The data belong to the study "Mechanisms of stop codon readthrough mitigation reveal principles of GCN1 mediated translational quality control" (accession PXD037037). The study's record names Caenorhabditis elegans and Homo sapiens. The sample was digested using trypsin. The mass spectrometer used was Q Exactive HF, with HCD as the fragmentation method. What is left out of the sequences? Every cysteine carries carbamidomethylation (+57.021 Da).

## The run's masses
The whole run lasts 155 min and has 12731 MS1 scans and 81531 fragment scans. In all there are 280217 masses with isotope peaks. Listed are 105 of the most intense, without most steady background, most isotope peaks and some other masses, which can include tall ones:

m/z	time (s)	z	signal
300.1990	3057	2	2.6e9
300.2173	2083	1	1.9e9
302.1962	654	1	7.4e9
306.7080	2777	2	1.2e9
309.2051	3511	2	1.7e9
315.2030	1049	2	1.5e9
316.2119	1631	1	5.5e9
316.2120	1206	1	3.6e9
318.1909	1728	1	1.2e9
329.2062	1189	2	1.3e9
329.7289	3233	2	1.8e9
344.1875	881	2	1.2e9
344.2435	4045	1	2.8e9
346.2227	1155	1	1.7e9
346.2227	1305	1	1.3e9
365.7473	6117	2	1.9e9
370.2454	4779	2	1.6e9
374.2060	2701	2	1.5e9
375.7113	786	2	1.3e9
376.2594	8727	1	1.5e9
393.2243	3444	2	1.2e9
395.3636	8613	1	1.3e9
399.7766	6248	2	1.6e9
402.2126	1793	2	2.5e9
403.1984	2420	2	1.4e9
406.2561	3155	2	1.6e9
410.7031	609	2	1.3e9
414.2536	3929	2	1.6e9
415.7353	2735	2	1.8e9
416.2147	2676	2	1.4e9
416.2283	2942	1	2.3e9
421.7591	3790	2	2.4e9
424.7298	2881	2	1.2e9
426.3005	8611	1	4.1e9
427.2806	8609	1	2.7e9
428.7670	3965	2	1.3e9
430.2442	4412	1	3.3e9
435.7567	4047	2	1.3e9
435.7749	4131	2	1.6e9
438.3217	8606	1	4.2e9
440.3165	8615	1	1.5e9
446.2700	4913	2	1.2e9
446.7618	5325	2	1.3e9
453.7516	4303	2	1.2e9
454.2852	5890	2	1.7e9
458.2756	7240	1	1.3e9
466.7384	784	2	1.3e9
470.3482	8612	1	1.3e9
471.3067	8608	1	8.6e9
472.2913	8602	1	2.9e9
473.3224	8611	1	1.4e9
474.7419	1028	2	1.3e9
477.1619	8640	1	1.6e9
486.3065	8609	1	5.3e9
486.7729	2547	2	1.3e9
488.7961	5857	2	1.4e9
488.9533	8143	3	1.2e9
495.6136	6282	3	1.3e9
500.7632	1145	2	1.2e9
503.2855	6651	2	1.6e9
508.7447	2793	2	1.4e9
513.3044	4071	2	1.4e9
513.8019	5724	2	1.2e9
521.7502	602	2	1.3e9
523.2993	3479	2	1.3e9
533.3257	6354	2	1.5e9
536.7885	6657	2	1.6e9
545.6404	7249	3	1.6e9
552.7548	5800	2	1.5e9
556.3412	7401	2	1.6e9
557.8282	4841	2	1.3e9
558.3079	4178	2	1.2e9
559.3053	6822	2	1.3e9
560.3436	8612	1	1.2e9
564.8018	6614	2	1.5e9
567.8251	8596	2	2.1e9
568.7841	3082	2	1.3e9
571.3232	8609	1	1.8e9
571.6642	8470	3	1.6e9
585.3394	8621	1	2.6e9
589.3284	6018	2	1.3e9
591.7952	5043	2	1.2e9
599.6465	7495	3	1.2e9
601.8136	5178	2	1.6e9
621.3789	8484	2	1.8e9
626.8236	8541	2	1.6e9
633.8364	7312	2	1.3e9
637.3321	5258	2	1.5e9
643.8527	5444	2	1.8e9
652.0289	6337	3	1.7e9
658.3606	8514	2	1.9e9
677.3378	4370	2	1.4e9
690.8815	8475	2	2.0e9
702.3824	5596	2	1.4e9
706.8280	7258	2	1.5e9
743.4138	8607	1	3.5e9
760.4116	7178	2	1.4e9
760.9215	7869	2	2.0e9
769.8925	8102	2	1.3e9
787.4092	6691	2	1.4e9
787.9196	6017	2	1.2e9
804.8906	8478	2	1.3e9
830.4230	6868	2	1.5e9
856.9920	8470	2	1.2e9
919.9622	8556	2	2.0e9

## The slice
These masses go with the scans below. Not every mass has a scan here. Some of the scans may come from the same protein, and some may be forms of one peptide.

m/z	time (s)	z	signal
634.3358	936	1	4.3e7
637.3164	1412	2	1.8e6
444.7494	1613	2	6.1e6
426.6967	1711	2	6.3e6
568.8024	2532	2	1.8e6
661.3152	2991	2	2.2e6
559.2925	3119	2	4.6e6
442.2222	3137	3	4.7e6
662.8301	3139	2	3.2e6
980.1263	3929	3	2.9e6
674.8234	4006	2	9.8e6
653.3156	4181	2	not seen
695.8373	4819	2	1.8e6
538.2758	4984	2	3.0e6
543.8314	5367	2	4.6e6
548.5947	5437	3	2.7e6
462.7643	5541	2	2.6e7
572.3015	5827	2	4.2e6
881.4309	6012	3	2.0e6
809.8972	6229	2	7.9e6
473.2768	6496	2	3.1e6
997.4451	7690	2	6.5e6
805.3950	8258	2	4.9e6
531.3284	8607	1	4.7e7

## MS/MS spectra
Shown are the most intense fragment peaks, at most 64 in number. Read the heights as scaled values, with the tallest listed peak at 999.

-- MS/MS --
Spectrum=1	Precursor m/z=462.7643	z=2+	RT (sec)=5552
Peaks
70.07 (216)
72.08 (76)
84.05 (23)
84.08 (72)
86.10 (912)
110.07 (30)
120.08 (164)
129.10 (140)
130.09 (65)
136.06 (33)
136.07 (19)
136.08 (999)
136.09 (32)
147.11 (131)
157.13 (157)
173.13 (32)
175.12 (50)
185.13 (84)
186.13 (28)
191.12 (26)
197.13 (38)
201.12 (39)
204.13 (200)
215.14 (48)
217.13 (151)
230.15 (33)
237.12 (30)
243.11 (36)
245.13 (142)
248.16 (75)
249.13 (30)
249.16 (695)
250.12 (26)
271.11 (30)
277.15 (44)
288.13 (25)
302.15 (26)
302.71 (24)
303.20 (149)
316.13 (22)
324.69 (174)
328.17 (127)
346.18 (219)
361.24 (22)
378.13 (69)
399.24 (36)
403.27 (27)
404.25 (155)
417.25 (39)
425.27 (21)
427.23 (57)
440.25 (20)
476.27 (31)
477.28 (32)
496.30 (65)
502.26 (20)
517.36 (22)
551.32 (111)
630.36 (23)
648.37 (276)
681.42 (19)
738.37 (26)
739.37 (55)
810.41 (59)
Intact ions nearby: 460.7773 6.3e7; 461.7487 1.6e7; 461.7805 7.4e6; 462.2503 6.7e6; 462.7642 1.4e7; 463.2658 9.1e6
Call: unknown

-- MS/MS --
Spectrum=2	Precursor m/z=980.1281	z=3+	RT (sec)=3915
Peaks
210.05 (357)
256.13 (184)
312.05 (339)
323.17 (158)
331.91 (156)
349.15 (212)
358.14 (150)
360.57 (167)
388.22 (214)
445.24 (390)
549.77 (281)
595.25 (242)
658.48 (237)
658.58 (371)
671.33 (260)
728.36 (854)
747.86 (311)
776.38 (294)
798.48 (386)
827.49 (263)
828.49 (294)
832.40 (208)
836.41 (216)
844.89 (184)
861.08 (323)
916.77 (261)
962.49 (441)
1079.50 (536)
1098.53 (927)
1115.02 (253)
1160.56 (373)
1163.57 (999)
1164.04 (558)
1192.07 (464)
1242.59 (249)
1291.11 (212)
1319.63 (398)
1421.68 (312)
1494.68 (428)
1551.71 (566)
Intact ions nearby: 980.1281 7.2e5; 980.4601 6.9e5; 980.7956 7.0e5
Call: GDQGPTGPAGQNGLHGPP(+15.99)GEP(+15.99)GTVGPEGPSGK (speculative, 35%)
Protein: Cuticle collagen sqt-1 (sqt-1, P12114), if the peptide is right
Marked peaks:
m/z 256.13: int. GPT
m/z 358.14: b4
m/z 388.22: y4
m/z 445.24: y5
m/z 549.77: y12²⁺
m/z 595.25: b7-H2O
m/z 671.33: y7
m/z 728.36: y8
m/z 747.86: y16²⁺
m/z 776.38: y17²⁺
m/z 844.89: y18²⁺
m/z 1079.50: y23²⁺
m/z 1098.53: y12
m/z 1115.02: y24²⁺
m/z 1163.57: y25²⁺
m/z 1192.07: y26²⁺
m/z 1242.59: y27²⁺
m/z 1291.11: y28²⁺
m/z 1319.63: y29²⁺
m/z 1494.68: y16
m/z 1551.71: y17

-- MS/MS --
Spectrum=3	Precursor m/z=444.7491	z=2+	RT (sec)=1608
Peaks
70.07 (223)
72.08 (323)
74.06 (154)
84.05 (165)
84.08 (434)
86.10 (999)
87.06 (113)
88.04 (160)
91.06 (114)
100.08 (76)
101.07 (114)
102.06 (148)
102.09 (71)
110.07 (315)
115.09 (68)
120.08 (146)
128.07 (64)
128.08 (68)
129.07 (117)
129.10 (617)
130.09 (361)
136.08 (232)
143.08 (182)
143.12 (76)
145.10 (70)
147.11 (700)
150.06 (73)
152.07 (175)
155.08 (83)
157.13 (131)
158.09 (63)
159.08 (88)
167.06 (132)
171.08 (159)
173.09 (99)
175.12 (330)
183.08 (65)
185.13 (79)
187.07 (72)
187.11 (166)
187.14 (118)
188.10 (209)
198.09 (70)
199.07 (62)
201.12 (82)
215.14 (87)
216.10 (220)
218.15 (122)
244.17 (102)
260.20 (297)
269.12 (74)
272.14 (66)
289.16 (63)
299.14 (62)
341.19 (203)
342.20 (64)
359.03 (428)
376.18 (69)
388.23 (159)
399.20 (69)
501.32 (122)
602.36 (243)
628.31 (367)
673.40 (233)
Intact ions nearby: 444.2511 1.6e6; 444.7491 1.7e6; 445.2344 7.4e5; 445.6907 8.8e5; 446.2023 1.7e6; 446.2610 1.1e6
Call: NTATLVNR (firm, 99%)
Protein: Serine carboxypeptidase ctsa-3.1 (ctsa-3.1, P52716)
Marked peaks:
m/z 72.08: immonium V
m/z 74.06: immonium T
m/z 86.10: immonium L/I
m/z 87.06: a1
m/z 158.09: y1-NH3
m/z 175.12: y1
m/z 188.10: a2
m/z 198.09: b2-H2O
m/z 199.07: b2-NH3
m/z 216.10: b2
m/z 269.12: b3-H2O
m/z 272.14: y2-NH3
m/z 289.16: y2
m/z 388.23: y3
m/z 501.32: y4
m/z 602.36: y5
m/z 673.40: y6

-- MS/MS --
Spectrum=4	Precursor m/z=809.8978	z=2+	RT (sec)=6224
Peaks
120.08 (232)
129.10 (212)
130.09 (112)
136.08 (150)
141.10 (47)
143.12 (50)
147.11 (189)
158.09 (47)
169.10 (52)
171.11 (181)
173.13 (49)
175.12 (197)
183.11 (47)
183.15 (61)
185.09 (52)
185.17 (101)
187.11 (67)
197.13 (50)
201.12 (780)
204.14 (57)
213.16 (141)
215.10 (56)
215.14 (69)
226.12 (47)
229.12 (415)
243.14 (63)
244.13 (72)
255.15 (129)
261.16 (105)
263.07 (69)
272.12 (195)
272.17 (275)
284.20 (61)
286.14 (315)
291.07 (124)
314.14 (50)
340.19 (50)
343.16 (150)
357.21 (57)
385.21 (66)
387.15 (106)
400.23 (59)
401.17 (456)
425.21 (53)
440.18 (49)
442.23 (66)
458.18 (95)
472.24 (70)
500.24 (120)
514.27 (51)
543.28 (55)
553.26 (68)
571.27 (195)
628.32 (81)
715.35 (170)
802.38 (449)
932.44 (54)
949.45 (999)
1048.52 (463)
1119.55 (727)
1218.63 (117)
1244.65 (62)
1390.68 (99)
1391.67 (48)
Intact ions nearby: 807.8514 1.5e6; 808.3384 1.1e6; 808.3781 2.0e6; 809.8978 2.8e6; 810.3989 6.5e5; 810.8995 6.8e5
Call: DIGDVAVFSSNNQPR (firm, 99%)
Protein: Low-density lipoprotein receptor-related protein (lrp-1, Q04833)
Marked peaks:
m/z 120.08: immonium F
m/z 143.12: int. IG-CO
m/z 158.09: y1-NH3
m/z 171.11: int. IG
m/z 175.12: y1
m/z 187.11: int. DV-CO
m/z 201.12: a2
m/z 215.10: int. DV
m/z 226.12: int. QP
m/z 229.12: b2
m/z 255.15: y2-NH3
m/z 272.12: int. GDV
m/z 272.17: y2
m/z 286.14: b3
m/z 343.16: int. GDVA
m/z 385.21: int. IGDV
m/z 400.23: y3
m/z 401.17: b4
m/z 472.24: a5
m/z 500.24: b5
m/z 514.27: y4
m/z 543.28: a6
m/z 553.26: b6-H2O
m/z 571.27: b6
m/z 628.32: y5
m/z 715.35: y6
m/z 802.38: y7
m/z 949.45: y8
m/z 1048.52: y9
m/z 1119.55: y10
m/z 1218.63: y11
m/z 1390.68: y13

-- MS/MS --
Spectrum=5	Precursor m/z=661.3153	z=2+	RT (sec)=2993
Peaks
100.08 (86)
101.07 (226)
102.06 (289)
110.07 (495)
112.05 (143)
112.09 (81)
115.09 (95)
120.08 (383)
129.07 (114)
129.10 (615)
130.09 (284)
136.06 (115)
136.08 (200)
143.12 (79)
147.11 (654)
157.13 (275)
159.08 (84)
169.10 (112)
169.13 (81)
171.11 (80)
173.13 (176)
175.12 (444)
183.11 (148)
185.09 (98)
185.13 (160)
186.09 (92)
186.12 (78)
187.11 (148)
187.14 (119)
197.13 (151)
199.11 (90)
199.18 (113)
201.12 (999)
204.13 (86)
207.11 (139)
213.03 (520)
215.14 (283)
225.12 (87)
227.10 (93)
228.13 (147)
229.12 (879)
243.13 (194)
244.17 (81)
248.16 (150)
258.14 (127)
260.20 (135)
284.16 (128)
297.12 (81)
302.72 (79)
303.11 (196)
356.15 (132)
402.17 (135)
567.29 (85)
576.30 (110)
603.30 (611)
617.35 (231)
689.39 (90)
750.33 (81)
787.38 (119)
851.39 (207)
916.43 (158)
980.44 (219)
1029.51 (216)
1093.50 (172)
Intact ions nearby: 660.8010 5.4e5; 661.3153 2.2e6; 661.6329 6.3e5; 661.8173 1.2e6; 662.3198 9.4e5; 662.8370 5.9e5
Call: VELETM(+15.99)PEETK (firm, 99%)
Protein: 3-dehydrosphinganine reductase (CELE_Y37E11AM.3, U4PBL3)
Marked peaks:
m/z 102.06: immonium E
m/z 129.10: y1-H2O
m/z 130.09: y1-NH3
m/z 147.11: y1
m/z 201.12: a2
m/z 229.12: b2
m/z 248.16: y2
m/z 356.15: int. PEE
m/z 603.30: y5
m/z 750.33: y6
m/z 787.38: y7-CH4SO
m/z 851.39: y7
m/z 916.43: y8-CH4SO
m/z 980.44: y8
m/z 1029.51: y9-CH4SO
m/z 1093.50: y9

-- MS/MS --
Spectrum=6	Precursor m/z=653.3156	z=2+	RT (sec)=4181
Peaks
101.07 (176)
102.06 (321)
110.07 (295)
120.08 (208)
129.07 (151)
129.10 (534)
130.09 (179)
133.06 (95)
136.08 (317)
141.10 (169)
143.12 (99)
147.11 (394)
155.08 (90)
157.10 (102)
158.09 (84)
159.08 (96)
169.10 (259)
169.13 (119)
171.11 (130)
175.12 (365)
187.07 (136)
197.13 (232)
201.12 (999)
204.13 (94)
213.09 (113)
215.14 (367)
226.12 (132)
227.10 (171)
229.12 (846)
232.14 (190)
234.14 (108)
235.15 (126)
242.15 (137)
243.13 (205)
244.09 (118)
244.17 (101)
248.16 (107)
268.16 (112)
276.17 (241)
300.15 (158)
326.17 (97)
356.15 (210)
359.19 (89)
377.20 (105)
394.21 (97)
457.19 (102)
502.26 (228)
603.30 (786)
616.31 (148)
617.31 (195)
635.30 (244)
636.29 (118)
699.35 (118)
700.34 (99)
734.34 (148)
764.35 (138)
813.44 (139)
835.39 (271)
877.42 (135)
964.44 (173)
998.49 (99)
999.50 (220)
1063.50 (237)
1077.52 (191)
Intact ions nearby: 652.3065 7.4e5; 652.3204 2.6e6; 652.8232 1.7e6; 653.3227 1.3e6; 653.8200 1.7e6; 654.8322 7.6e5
Compared with scan 5, this peptide measures about 16.00 Da lighter. Shared peaks include scan 5's b2, y1, y2 and y5. Shifted by that mass: that scan's y6 to 734.34, y7 to 835.39, y8 to 964.44, y9 to 1077.52.
Call: VELETMPEETK (firm, 99%)
Protein: 3-dehydrosphinganine reductase (CELE_Y37E11AM.3, U4PBL3)
Marked peaks:
m/z 102.06: immonium E
m/z 129.10: y1-H2O
m/z 130.09: y1-NH3
m/z 147.11: y1
m/z 201.12: a2
m/z 229.12: b2
m/z 248.16: y2
m/z 356.15: int. PEE
m/z 359.19: y3-H2O
m/z 377.20: y3
m/z 457.19: int. PEET
m/z 603.30: y5
m/z 734.34: y6
m/z 835.39: y7
m/z 964.44: y8
m/z 1077.52: y9

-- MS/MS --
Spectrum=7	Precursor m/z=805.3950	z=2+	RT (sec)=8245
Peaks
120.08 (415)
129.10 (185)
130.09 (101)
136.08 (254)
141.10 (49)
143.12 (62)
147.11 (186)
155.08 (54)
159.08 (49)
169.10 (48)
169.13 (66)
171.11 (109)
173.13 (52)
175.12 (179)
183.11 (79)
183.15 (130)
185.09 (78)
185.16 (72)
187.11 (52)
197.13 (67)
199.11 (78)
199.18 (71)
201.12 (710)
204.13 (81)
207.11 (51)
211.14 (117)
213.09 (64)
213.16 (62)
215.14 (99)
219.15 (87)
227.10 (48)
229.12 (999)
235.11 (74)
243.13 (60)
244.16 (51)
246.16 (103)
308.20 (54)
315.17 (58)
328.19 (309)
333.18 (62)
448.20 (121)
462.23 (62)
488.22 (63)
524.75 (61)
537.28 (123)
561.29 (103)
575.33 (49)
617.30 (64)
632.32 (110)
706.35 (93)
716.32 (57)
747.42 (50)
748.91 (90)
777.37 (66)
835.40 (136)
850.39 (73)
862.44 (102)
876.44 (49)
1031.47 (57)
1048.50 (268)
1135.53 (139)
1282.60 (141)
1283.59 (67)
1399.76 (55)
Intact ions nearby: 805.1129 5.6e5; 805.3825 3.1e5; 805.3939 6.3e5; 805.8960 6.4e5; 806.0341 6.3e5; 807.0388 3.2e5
Call: DLVFSPTSMAIDEGK (firm, 99%)
Protein: Low-density lipoprotein receptor-related protein (lrp-1, Q04833)
Marked peaks:
m/z 120.08: immonium F
m/z 129.10: y1-H2O
m/z 130.09: y1-NH3
m/z 147.11: y1
m/z 171.11: int. PT-CO
m/z 185.09: int. SP
m/z 185.16: int. LV-CO
m/z 187.11: y2-NH3
m/z 199.11: int. PT
m/z 201.12: a2
m/z 204.13: y2
m/z 207.11: int. FS-CO
m/z 213.16: int. LV
m/z 229.12: b2
m/z 235.11: int. FS
m/z 315.17: y3-H2O
m/z 328.19: b3
m/z 333.18: y3
m/z 448.20: y4
m/z 488.22: int. PTSMA
m/z 524.75: y10²⁺
m/z 561.29: y5
m/z 632.32: y6
m/z 850.39: y8
m/z 1048.50: y10
m/z 1135.53: y11
m/z 1282.60: y12

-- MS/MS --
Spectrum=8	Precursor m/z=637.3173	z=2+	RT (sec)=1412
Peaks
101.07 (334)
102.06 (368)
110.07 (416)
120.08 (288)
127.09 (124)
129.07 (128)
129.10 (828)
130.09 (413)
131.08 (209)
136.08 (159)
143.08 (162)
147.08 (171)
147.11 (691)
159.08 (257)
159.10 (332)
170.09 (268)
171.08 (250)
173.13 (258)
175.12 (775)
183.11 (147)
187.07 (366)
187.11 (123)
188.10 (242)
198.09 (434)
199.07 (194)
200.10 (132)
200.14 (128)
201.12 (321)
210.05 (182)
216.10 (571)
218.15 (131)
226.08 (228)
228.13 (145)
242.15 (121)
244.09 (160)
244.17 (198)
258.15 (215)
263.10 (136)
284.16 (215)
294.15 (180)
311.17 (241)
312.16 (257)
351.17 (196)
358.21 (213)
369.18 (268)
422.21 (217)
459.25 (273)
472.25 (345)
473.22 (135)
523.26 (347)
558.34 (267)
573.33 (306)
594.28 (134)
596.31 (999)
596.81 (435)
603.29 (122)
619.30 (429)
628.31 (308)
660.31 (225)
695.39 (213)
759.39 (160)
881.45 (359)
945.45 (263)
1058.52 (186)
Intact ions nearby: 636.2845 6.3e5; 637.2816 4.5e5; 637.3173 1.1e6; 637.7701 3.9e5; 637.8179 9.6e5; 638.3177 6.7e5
Call: QSIGEVHTAGM(+15.99)K (firm, 99%)
Protein: RRM domain-containing protein (rbm-28, O62325)
Marked peaks:
m/z 101.07: a1
m/z 102.06: immonium E
m/z 110.07: immonium H
m/z 129.07: int. AG
m/z 129.10: y1-H2O
m/z 130.09: y1-NH3
m/z 147.11: y1
m/z 159.08: int. GE-CO
m/z 173.13: int. SI-CO
m/z 183.11: int. SI-H2O
m/z 187.07: int. GE
m/z 188.10: a2
m/z 198.09: b2-H2O
m/z 199.07: b2-NH3
m/z 201.12: int. SI
m/z 216.10: b2
m/z 258.15: int. SIG
m/z 294.15: y2
m/z 311.17: b3-H2O
m/z 312.16: b3-NH3
m/z 351.17: y3
m/z 358.21: y4-CH4SO
m/z 369.18: b4-NH3
m/z 422.21: y4
m/z 473.22: y9²⁺
m/z 523.26: y5
m/z 596.31: b6-H2O
m/z 628.31: parent-H2O²⁺
m/z 660.31: y6
m/z 695.39: y7-CH4SO
m/z 759.39: y7
m/z 881.45: y9-CH4SO
m/z 945.45: y9
m/z 1058.52: y10

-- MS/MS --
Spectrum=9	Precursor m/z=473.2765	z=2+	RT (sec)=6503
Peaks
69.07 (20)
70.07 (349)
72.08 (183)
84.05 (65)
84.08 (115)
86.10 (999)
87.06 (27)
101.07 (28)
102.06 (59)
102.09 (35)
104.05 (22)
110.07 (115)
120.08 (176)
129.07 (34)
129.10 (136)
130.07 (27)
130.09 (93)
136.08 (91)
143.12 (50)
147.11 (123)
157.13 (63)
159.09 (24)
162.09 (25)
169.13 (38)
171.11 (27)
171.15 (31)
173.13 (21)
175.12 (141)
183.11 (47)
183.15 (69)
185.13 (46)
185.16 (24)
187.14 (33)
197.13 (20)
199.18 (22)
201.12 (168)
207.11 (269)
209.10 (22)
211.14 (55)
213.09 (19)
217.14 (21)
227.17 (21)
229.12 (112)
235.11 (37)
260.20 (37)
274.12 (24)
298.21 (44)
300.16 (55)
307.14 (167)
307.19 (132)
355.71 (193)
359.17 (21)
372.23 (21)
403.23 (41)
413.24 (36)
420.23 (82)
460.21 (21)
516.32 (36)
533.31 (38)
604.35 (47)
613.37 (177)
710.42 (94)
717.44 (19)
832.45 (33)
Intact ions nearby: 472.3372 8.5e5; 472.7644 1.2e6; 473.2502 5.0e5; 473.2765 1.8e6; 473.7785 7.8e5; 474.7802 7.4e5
Call: IDLAIICK (firm, 99%)
Protein: RRM domain-containing protein (rbm-28, O62325)
Marked peaks:
m/z 84.08: immonium K-NH3
m/z 86.10: immonium L/I
m/z 129.10: y1-H2O
m/z 130.09: y1-NH3
m/z 147.11: y1
m/z 201.12: a2
m/z 229.12: b2
m/z 298.21: int. LAI
m/z 300.16: int. DLA
m/z 307.14: y2
m/z 413.24: b4
m/z 420.23: y3
m/z 533.31: y4
m/z 604.35: y5
m/z 717.44: y6
m/z 832.45: y7

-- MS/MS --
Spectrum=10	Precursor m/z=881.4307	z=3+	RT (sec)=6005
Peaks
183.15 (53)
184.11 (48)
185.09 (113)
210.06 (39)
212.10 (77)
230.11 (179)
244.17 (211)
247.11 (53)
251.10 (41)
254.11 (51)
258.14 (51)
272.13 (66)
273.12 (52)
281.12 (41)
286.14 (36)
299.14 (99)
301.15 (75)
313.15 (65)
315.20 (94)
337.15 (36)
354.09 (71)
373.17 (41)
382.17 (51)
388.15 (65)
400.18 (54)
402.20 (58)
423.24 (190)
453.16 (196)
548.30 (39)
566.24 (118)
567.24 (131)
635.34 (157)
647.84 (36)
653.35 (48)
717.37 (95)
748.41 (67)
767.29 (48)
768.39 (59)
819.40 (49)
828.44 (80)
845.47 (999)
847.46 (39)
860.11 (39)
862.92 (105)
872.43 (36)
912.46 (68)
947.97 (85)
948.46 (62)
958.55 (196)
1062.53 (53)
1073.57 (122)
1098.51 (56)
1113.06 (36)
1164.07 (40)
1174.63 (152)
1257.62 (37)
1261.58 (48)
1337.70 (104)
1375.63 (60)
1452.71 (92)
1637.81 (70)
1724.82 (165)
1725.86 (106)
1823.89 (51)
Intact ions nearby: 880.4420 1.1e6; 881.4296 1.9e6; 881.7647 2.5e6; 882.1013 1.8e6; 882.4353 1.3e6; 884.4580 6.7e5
Call: GATSTTTQAVSGQDYTDIPLSNMRK (firm, 99%)
Protein: Dihydrolipoyllysine-residue acetyltransferase component of pyruvate dehydrogenase complex, mitochondrial (dlat-1, Q19749)
Marked peaks:
m/z 212.10: b3-H2O
m/z 230.11: b3
m/z 258.14: int. AVS
m/z 273.12: int. SGQ
m/z 299.14: b4-H2O
m/z 301.15: int. TQA
m/z 388.15: int. SGQD
m/z 400.18: b5-H2O
m/z 402.20: int. TTQA
m/z 423.24: y7²⁺
m/z 548.30: y4
m/z 635.34: y5
m/z 748.41: y6
m/z 819.40: y14²⁺
m/z 828.44: y7-NH3
m/z 845.47: y7
m/z 862.92: y15²⁺
m/z 912.46: y16²⁺
m/z 947.97: y17²⁺
m/z 958.55: y8
m/z 1062.53: y19²⁺
m/z 1073.57: y9
m/z 1113.06: y20²⁺
m/z 1174.63: y10
m/z 1257.62: y23²⁺
m/z 1337.70: y11
m/z 1452.71: y12
m/z 1637.81: y14
m/z 1724.82: y15
m/z 1823.89: y16

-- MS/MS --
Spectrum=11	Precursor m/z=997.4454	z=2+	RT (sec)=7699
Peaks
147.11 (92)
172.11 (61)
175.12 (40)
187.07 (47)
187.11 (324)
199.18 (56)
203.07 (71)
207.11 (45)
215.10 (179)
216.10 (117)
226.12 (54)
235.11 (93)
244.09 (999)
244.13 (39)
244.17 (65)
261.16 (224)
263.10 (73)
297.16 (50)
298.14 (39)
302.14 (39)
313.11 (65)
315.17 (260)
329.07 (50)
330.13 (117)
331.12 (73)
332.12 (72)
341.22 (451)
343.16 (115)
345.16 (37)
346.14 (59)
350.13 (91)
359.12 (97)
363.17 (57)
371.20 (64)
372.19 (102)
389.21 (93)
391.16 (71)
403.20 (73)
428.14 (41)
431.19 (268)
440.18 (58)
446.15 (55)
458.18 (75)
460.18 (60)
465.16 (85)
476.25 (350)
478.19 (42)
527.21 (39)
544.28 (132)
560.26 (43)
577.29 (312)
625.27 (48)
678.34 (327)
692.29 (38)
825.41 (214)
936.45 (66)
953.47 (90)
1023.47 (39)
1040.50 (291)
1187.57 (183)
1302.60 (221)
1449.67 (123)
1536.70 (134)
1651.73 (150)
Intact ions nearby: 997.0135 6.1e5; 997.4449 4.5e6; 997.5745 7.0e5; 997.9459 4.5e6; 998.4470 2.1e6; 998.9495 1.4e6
Call: GADVDSFDFSQFTTSQNK (firm, 99%)
Protein: Serine carboxypeptidase ctsa-3.1 (ctsa-3.1, P52716)
Marked peaks:
m/z 147.11: y1
m/z 187.07: int. AD
m/z 187.11: int. DV-CO
m/z 203.07: int. DS
m/z 207.11: int. SF-CO
m/z 215.10: int. DV
m/z 216.10: a3
m/z 235.11: int. SF
m/z 244.09: b3
m/z 244.13: y2-NH3
m/z 261.16: y2
m/z 263.10: int. FD
m/z 302.14: int. VDS
m/z 315.17: a4
m/z 330.13: int. DVD
m/z 332.12: int. DSF-H2O
m/z 343.16: b4
m/z 345.16: int. FSQ-H2O
m/z 350.13: int. DSF
m/z 363.17: int. FSQ
m/z 371.20: y3-H2O
m/z 372.19: y3-NH3
m/z 389.21: y3
m/z 431.19: int. TSQN
m/z 440.18: b5-H2O
m/z 465.16: int. DSFD
m/z 476.25: y4
m/z 478.19: int. DFSQ
m/z 527.21: b6-H2O
m/z 577.29: y5
m/z 678.34: y6
m/z 692.29: b7
m/z 825.41: y7
m/z 936.45: y8-NH3
m/z 953.47: y8
m/z 1023.47: y9-NH3
m/z 1040.50: y9
m/z 1187.57: y10
m/z 1302.60: y11
m/z 1449.67: y12
m/z 1536.70: y13
m/z 1651.73: y14

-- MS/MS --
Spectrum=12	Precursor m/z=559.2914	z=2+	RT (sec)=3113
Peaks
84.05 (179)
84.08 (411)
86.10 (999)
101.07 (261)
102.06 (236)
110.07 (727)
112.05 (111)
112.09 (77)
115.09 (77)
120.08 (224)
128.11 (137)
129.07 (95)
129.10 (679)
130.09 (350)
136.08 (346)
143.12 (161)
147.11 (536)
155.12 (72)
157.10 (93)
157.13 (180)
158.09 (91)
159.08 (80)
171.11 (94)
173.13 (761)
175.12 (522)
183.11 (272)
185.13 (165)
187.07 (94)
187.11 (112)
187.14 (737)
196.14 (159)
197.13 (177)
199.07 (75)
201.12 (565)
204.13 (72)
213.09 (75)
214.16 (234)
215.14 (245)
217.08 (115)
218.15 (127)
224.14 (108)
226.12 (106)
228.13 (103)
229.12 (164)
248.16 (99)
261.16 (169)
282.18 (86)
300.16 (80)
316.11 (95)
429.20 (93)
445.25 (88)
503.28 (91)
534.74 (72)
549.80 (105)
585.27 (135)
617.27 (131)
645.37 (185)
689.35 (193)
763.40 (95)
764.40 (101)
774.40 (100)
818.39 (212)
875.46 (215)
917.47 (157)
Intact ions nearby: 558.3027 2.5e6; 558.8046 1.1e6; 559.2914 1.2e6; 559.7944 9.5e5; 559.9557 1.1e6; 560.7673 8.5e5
Call: VTVEADELNK (firm, 99%)
Protein: Cytoplasmic tRNA 2-thiolation protein 1 (tut-1, O76365)
Marked peaks:
m/z 84.05: immonium E-H2O
m/z 84.08: immonium K-NH3
m/z 86.10: immonium L/I
m/z 102.06: immonium E
m/z 129.10: y1-H2O
m/z 130.09: y1-NH3
m/z 147.11: y1
m/z 173.13: a2
m/z 183.11: b2-H2O
m/z 201.12: b2
m/z 261.16: y2
m/z 282.18: b3-H2O
m/z 300.16: int. VEA
m/z 316.11: int. EAD
m/z 429.20: int. ADEL
m/z 503.28: y4
m/z 689.35: y6
m/z 818.39: y7
m/z 917.47: y8

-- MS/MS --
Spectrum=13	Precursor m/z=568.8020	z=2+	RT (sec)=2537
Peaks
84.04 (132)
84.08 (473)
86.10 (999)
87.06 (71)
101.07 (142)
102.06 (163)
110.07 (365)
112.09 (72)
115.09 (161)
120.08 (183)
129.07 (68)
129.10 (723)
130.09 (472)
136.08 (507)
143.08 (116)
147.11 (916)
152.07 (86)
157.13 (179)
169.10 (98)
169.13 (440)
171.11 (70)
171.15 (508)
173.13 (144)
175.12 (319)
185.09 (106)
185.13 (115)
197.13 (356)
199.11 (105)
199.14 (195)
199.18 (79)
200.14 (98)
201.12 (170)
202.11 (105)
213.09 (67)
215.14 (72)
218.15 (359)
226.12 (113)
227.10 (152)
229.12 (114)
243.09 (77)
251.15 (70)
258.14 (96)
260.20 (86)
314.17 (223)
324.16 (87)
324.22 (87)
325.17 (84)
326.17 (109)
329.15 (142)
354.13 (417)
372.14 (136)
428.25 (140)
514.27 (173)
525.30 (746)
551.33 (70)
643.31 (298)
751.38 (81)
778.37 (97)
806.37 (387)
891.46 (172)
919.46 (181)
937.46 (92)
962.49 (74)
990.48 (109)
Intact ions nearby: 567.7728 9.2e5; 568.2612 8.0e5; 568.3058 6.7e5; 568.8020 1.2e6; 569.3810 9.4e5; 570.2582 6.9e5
Call: RLEDEYIAK (firm, 98%)
Protein: U6 snRNA-associated Sm-like protein LSm1 (lsm-1, Q20229)
Marked peaks:
m/z 84.04: immonium E-H2O
m/z 84.08: immonium K-NH3
m/z 86.10: immonium L/I
m/z 102.06: immonium E
m/z 112.09: immonium R-NH3
m/z 129.10: y1-H2O
m/z 130.09: y1-NH3
m/z 136.08: immonium Y
m/z 147.11: y1
m/z 200.14: y2-H2O
m/z 201.12: y2-NH3
m/z 218.15: y2
m/z 514.27: b4
m/z 643.31: b5
m/z 778.37: a6
m/z 806.37: b6
m/z 891.46: a7
m/z 919.46: b7
m/z 962.49: y8-H2O
m/z 990.48: b8

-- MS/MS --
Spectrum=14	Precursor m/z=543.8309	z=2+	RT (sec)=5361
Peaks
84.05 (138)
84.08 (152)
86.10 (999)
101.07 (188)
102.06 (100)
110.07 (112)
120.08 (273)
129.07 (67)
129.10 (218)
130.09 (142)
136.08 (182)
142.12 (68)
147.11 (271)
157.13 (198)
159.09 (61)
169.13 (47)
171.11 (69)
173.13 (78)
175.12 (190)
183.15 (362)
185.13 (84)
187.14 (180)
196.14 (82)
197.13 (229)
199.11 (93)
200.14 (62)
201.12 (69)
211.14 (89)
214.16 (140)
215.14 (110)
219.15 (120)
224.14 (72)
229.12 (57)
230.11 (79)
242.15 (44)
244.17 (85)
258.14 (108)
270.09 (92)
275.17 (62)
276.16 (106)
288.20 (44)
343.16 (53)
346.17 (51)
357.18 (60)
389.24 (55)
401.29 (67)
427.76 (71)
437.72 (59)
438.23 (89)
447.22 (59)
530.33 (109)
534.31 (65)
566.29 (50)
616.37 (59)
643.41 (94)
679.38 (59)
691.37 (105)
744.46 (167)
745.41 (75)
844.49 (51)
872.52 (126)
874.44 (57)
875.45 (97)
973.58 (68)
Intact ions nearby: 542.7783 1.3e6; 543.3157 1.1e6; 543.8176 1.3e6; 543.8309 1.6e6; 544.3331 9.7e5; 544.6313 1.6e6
Call: ITQTIEIIR (firm, 99%)
Protein: Low-density lipoprotein receptor-related protein (lrp-1, Q04833)
Marked peaks:
m/z 84.05: immonium E-H2O
m/z 86.10: immonium L/I
m/z 101.07: immonium Q
m/z 102.06: immonium E
m/z 175.12: y1
m/z 187.14: a2
m/z 197.13: b2-H2O
m/z 215.14: b2
m/z 288.20: y2
m/z 401.29: y3
m/z 427.76: y7-H2O²⁺
m/z 530.33: y4
m/z 643.41: y5
m/z 744.46: y6
m/z 872.52: y7
m/z 973.58: y8

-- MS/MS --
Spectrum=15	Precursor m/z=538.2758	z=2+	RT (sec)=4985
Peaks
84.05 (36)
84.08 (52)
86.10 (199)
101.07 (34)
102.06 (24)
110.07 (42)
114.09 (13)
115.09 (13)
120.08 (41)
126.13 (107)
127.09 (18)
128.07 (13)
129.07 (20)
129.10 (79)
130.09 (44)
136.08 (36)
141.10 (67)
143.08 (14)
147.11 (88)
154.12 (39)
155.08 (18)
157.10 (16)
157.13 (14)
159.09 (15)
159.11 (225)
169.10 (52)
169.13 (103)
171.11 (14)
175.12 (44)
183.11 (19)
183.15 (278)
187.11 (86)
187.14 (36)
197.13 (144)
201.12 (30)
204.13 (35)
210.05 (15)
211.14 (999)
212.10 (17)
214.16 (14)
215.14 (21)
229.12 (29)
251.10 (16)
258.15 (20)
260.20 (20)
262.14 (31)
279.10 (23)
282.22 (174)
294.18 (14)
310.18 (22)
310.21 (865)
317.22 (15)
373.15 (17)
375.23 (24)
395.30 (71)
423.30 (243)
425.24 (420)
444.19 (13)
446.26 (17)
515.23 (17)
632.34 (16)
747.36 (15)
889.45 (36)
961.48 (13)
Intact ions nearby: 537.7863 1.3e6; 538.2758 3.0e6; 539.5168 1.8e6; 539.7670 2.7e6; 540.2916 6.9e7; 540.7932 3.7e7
Call: SVAADWALDK (firm, 99%)
Protein: RRM domain-containing protein (rbm-28, O62325)
Marked peaks:
m/z 84.08: immonium K-NH3
m/z 86.10: immonium L/I
m/z 129.10: y1-H2O
m/z 130.09: y1-NH3
m/z 147.11: y1
m/z 159.09: immonium W
m/z 159.11: a2
m/z 169.10: b2-H2O
m/z 187.11: b2
m/z 258.15: b3
m/z 262.14: y2
m/z 375.23: y3
m/z 446.26: y4
m/z 632.34: y5
m/z 747.36: y6
m/z 889.45: y8

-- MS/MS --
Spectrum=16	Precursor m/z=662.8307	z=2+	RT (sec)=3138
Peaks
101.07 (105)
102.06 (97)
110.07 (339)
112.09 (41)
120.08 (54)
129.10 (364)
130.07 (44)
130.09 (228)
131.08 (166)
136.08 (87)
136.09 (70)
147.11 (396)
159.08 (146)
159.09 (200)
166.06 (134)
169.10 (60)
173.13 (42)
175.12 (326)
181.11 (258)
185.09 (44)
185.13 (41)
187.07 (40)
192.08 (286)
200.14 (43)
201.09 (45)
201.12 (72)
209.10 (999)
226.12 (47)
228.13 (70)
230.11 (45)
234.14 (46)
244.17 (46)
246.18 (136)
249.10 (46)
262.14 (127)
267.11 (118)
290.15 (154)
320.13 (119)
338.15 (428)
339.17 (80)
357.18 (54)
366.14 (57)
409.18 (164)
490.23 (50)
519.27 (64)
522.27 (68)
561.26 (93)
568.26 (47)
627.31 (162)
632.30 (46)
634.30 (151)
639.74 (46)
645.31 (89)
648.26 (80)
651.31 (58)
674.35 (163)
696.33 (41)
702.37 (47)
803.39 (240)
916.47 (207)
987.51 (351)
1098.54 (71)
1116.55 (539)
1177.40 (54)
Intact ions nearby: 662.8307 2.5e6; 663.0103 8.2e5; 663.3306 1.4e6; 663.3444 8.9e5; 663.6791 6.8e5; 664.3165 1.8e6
Call: AHEALELAAEDR (firm, 99%)
Protein: MATH domain-containing protein (pqn-87, G2HK03)
Marked peaks:
m/z 102.06: immonium E
m/z 110.07: immonium H
m/z 112.09: immonium R-NH3
m/z 175.12: y1
m/z 181.11: a2
m/z 185.13: int. AL
m/z 201.09: int. EA
m/z 209.10: b2
m/z 249.10: int. HE-H2O
m/z 267.11: int. HE
m/z 290.15: y2
m/z 320.13: b3-H2O
m/z 338.15: b3
m/z 409.18: b4
m/z 490.23: y4
m/z 522.27: b5
m/z 561.26: y5
m/z 627.31: y11²⁺
m/z 651.31: b6
m/z 674.35: y6
m/z 803.39: y7
m/z 916.47: y8
m/z 987.51: y9
m/z 1098.54: y10-H2O
m/z 1116.55: y10

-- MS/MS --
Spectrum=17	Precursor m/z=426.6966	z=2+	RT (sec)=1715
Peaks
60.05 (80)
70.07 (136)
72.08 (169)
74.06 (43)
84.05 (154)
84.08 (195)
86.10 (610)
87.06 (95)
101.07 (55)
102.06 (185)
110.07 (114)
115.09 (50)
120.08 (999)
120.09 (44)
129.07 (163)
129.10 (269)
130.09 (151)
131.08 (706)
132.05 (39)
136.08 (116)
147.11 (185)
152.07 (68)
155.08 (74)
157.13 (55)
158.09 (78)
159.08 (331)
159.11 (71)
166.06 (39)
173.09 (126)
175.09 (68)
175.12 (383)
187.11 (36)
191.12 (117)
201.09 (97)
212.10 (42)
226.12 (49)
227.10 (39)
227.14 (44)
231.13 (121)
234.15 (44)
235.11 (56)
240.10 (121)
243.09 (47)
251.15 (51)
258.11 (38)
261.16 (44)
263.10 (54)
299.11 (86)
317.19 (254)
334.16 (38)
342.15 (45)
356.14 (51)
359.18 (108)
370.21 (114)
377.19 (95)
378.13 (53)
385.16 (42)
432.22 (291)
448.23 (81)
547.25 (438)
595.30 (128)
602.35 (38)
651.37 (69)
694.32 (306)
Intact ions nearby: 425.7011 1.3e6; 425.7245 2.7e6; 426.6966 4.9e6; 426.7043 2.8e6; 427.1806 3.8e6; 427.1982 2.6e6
Call: SAFDDAAR (firm, 99%)
Protein: 3-dehydrosphinganine reductase (CELE_Y37E11AM.3, U4PBL3)
Marked peaks:
m/z 60.05: a1
m/z 120.08: immonium F
m/z 131.08: a2
m/z 158.09: y1-NH3
m/z 159.08: b2
m/z 175.12: y1
m/z 235.11: int. FD-CO
m/z 258.11: int. DAA
m/z 263.10: int. FD
m/z 317.19: y3
m/z 378.13: int. FDD
m/z 432.22: y4
m/z 547.25: y5
m/z 694.32: y6

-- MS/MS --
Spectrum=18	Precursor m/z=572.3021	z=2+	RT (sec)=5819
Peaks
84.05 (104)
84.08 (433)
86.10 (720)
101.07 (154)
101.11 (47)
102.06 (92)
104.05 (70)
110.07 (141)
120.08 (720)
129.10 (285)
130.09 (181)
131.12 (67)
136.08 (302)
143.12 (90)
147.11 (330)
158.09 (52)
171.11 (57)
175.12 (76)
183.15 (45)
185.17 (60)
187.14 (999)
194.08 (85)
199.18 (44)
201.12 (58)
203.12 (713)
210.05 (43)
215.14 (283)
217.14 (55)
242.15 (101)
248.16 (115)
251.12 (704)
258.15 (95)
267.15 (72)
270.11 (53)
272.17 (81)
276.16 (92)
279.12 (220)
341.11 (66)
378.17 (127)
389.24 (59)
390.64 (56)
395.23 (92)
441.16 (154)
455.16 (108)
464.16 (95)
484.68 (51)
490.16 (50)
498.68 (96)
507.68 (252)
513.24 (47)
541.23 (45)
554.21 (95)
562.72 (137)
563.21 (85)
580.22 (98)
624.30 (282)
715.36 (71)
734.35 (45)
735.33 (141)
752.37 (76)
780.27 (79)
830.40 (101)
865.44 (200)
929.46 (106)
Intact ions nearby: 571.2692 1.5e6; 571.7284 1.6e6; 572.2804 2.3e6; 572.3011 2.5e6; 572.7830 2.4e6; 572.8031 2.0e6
Call: TLVDYYIEK (firm, 99%)
Protein: Glycolipid transfer protein domain-containing protein (CELE_Y82E9BR.14, Q9BKS2)
Marked peaks:
m/z 84.05: immonium E-H2O
m/z 84.08: immonium K-NH3
m/z 86.10: immonium L/I
m/z 101.11: immonium K
m/z 102.06: immonium E
m/z 129.10: y1-H2O
m/z 130.09: y1-NH3
m/z 136.08: immonium Y
m/z 147.11: y1
m/z 187.14: a2
m/z 215.14: b2
m/z 258.15: y2-H2O
m/z 276.16: y2
m/z 378.17: int. VDY
m/z 389.24: y3
m/z 541.23: int. VDYY
m/z 715.36: y5
m/z 830.40: y6
m/z 929.46: y7

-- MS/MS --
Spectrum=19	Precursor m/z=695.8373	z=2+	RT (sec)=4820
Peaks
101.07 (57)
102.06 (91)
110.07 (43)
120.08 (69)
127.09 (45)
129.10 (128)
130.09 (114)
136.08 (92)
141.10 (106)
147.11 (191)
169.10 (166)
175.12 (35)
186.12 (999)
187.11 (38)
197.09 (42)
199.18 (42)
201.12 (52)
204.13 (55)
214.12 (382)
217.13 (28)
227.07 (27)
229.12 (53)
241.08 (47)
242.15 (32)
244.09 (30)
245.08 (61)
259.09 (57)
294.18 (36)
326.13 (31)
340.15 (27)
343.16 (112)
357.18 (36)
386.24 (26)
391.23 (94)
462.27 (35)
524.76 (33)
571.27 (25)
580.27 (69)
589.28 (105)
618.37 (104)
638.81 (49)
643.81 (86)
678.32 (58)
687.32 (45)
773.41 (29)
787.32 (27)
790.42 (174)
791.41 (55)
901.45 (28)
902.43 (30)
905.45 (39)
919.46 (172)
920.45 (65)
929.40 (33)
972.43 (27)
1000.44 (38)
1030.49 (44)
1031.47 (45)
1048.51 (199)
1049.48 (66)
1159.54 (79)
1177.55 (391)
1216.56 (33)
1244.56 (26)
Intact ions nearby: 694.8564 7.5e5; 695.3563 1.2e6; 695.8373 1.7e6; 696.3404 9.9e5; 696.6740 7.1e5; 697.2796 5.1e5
Call: EDLQNLCSNIGK (firm, 99%)
Protein: RRM domain-containing protein (rbm-28, O62325)
Marked peaks:
m/z 101.07: immonium Q
m/z 102.06: a1
m/z 129.10: y1-H2O
m/z 130.09: y1-NH3
m/z 147.11: y1
m/z 186.12: y2-H2O
m/z 187.11: y2-NH3
m/z 204.13: y2
m/z 227.07: b2-H2O
m/z 245.08: b2
m/z 340.15: b3-H2O
m/z 678.32: y6
m/z 687.32: parent-NH3²⁺
m/z 791.41: y7
m/z 905.45: y8
m/z 1216.56: a11
m/z 1244.56: b11

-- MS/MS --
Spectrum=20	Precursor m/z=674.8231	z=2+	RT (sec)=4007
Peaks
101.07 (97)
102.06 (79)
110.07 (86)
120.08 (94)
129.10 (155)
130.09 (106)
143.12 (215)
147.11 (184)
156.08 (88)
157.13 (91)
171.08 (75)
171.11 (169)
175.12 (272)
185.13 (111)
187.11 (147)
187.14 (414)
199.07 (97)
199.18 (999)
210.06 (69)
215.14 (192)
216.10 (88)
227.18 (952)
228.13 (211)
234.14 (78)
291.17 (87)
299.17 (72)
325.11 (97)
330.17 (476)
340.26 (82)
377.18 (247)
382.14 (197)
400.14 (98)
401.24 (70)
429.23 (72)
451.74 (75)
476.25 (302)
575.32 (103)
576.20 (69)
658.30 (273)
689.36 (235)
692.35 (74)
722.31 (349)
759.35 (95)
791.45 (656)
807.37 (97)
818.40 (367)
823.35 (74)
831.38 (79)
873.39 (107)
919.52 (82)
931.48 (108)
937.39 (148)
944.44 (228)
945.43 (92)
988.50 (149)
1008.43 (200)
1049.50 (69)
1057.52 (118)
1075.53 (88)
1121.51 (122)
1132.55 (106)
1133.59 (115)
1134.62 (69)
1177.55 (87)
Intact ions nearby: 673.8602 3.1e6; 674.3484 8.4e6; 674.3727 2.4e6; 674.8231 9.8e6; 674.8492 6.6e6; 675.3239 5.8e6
Call: ESGSGLENVVSDR (firm, 99%)
Protein: Low-density lipoprotein receptor-related protein (lrp-1, Q04833)
Marked peaks:
m/z 102.06: a1
m/z 175.12: y1
m/z 199.07: b2-H2O
m/z 377.18: y3
m/z 400.14: b5-H2O
m/z 476.25: y4
m/z 575.32: y5
m/z 689.36: y6
m/z 818.40: y7
m/z 873.39: b9
m/z 931.48: y8
m/z 988.50: y9
m/z 1057.52: y10-H2O
m/z 1075.53: y10
m/z 1132.55: y11

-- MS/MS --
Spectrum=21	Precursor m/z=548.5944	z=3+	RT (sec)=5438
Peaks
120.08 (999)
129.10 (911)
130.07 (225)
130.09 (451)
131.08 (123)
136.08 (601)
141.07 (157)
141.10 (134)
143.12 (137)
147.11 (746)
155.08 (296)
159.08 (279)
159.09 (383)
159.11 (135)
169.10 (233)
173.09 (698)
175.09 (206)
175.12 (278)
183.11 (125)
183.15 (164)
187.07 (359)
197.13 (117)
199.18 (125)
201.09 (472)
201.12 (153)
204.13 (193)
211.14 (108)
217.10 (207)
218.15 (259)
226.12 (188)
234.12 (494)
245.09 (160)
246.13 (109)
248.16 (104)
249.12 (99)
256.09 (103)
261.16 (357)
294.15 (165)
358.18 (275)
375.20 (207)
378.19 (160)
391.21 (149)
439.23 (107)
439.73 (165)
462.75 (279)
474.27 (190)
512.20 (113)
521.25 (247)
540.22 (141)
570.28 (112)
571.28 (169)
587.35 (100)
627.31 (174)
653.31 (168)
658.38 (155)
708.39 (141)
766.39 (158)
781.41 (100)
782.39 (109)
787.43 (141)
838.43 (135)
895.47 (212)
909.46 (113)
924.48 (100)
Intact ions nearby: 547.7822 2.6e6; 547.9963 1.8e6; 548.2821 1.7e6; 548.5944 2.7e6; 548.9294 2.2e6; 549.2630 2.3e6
Call: NFEDDVHEAIVNNK (firm, 99%)
Protein: Cytoplasmic tRNA 2-thiolation protein 1 (tut-1, O76365)
Marked peaks:
m/z 120.08: immonium F
m/z 129.10: y1-H2O
m/z 130.09: y1-NH3
m/z 131.08: y2²⁺
m/z 147.11: y1
m/z 234.12: a2
m/z 245.09: b2-NH3
m/z 261.16: y2
m/z 375.20: y3
m/z 462.75: y8²⁺
m/z 474.27: y4
m/z 587.35: y5
m/z 627.31: y11²⁺
m/z 658.38: y6
m/z 787.43: y7
m/z 924.48: y8

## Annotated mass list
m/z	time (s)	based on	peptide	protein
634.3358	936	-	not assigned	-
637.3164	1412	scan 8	QSIGEVHTAGM(+15.99)K	rbm-28
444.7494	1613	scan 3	NTATLVNR	ctsa-3.1
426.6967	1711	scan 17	SAFDDAAR	3-dehydrosphinganine reductase (U4PBL3)
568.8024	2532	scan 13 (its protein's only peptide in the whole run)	RLEDEYIAK	lsm-1 (rests on one peptide)
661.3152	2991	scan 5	VELETM(+15.99)PEETK	3-dehydrosphinganine reductase (U4PBL3)
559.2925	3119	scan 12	VTVEADELNK	tut-1
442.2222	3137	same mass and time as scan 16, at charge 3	AHEALELAAEDR	pqn-87
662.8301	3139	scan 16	AHEALELAAEDR	pqn-87
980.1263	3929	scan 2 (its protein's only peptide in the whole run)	GDQGPTGPAGQNGLHGPP(+15.99)GEP(+15.99)GTVGPEGPSGK (only a guess)	sqt-1, if the peptide is right (rests on one peptide)
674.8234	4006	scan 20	ESGSGLENVVSDR	lrp-1
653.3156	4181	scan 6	VELETMPEETK	3-dehydrosphinganine reductase (U4PBL3)
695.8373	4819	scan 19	EDLQNLCSNIGK	rbm-28
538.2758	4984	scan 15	SVAADWALDK	rbm-28
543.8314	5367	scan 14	ITQTIEIIR	lrp-1
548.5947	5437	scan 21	NFEDDVHEAIVNNK	tut-1
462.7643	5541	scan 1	not assigned	-
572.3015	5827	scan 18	TLVDYYIEK	Glycolipid transfer protein domain-containing protein (Q9BKS2)
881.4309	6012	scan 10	GATSTTTQAVSGQDYTDIPLSNMRK	dlat-1
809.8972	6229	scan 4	DIGDVAVFSSNNQPR	lrp-1
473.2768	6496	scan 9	IDLAIICK	rbm-28
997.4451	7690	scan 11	GADVDSFDFSQFTTSQNK	ctsa-3.1
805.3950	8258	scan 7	DLVFSPTSMAIDEGK	lrp-1
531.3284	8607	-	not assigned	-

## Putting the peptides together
- Scans 3 and 11: 2 peptides of Serine carboxypeptidase ctsa-3.1 (ctsa-3.1, P52716). These scans cover residues 245-262 and 348-355 of its 574 residues.
- Scans 4, 7, 14 and 20: 4 peptides of Low-density lipoprotein receptor-related protein (lrp-1, Q04833). These scans cover residues 1902-1910, 2381-2395, 2690-2702 and 4372-4386 of its 4753 residues.
- Scans 5, 6 and 17: 2 peptides of 3-dehydrosphinganine reductase (CELE_Y37E11AM.3, U4PBL3). These scans cover residues 111-118 and 234-244 of its 347 residues.
- Scans 8, 9, 15 and 19: 4 peptides of RRM domain-containing protein (rbm-28, O62325). These scans cover residues 109-120, 166-175, 289-296 and 537-548 of its 608 residues.
- Scans 12 and 21: 2 peptides of Cytoplasmic tRNA 2-thiolation protein 1 (tut-1, O76365). These scans cover residues 39-52 and 328-337 of its 373 residues.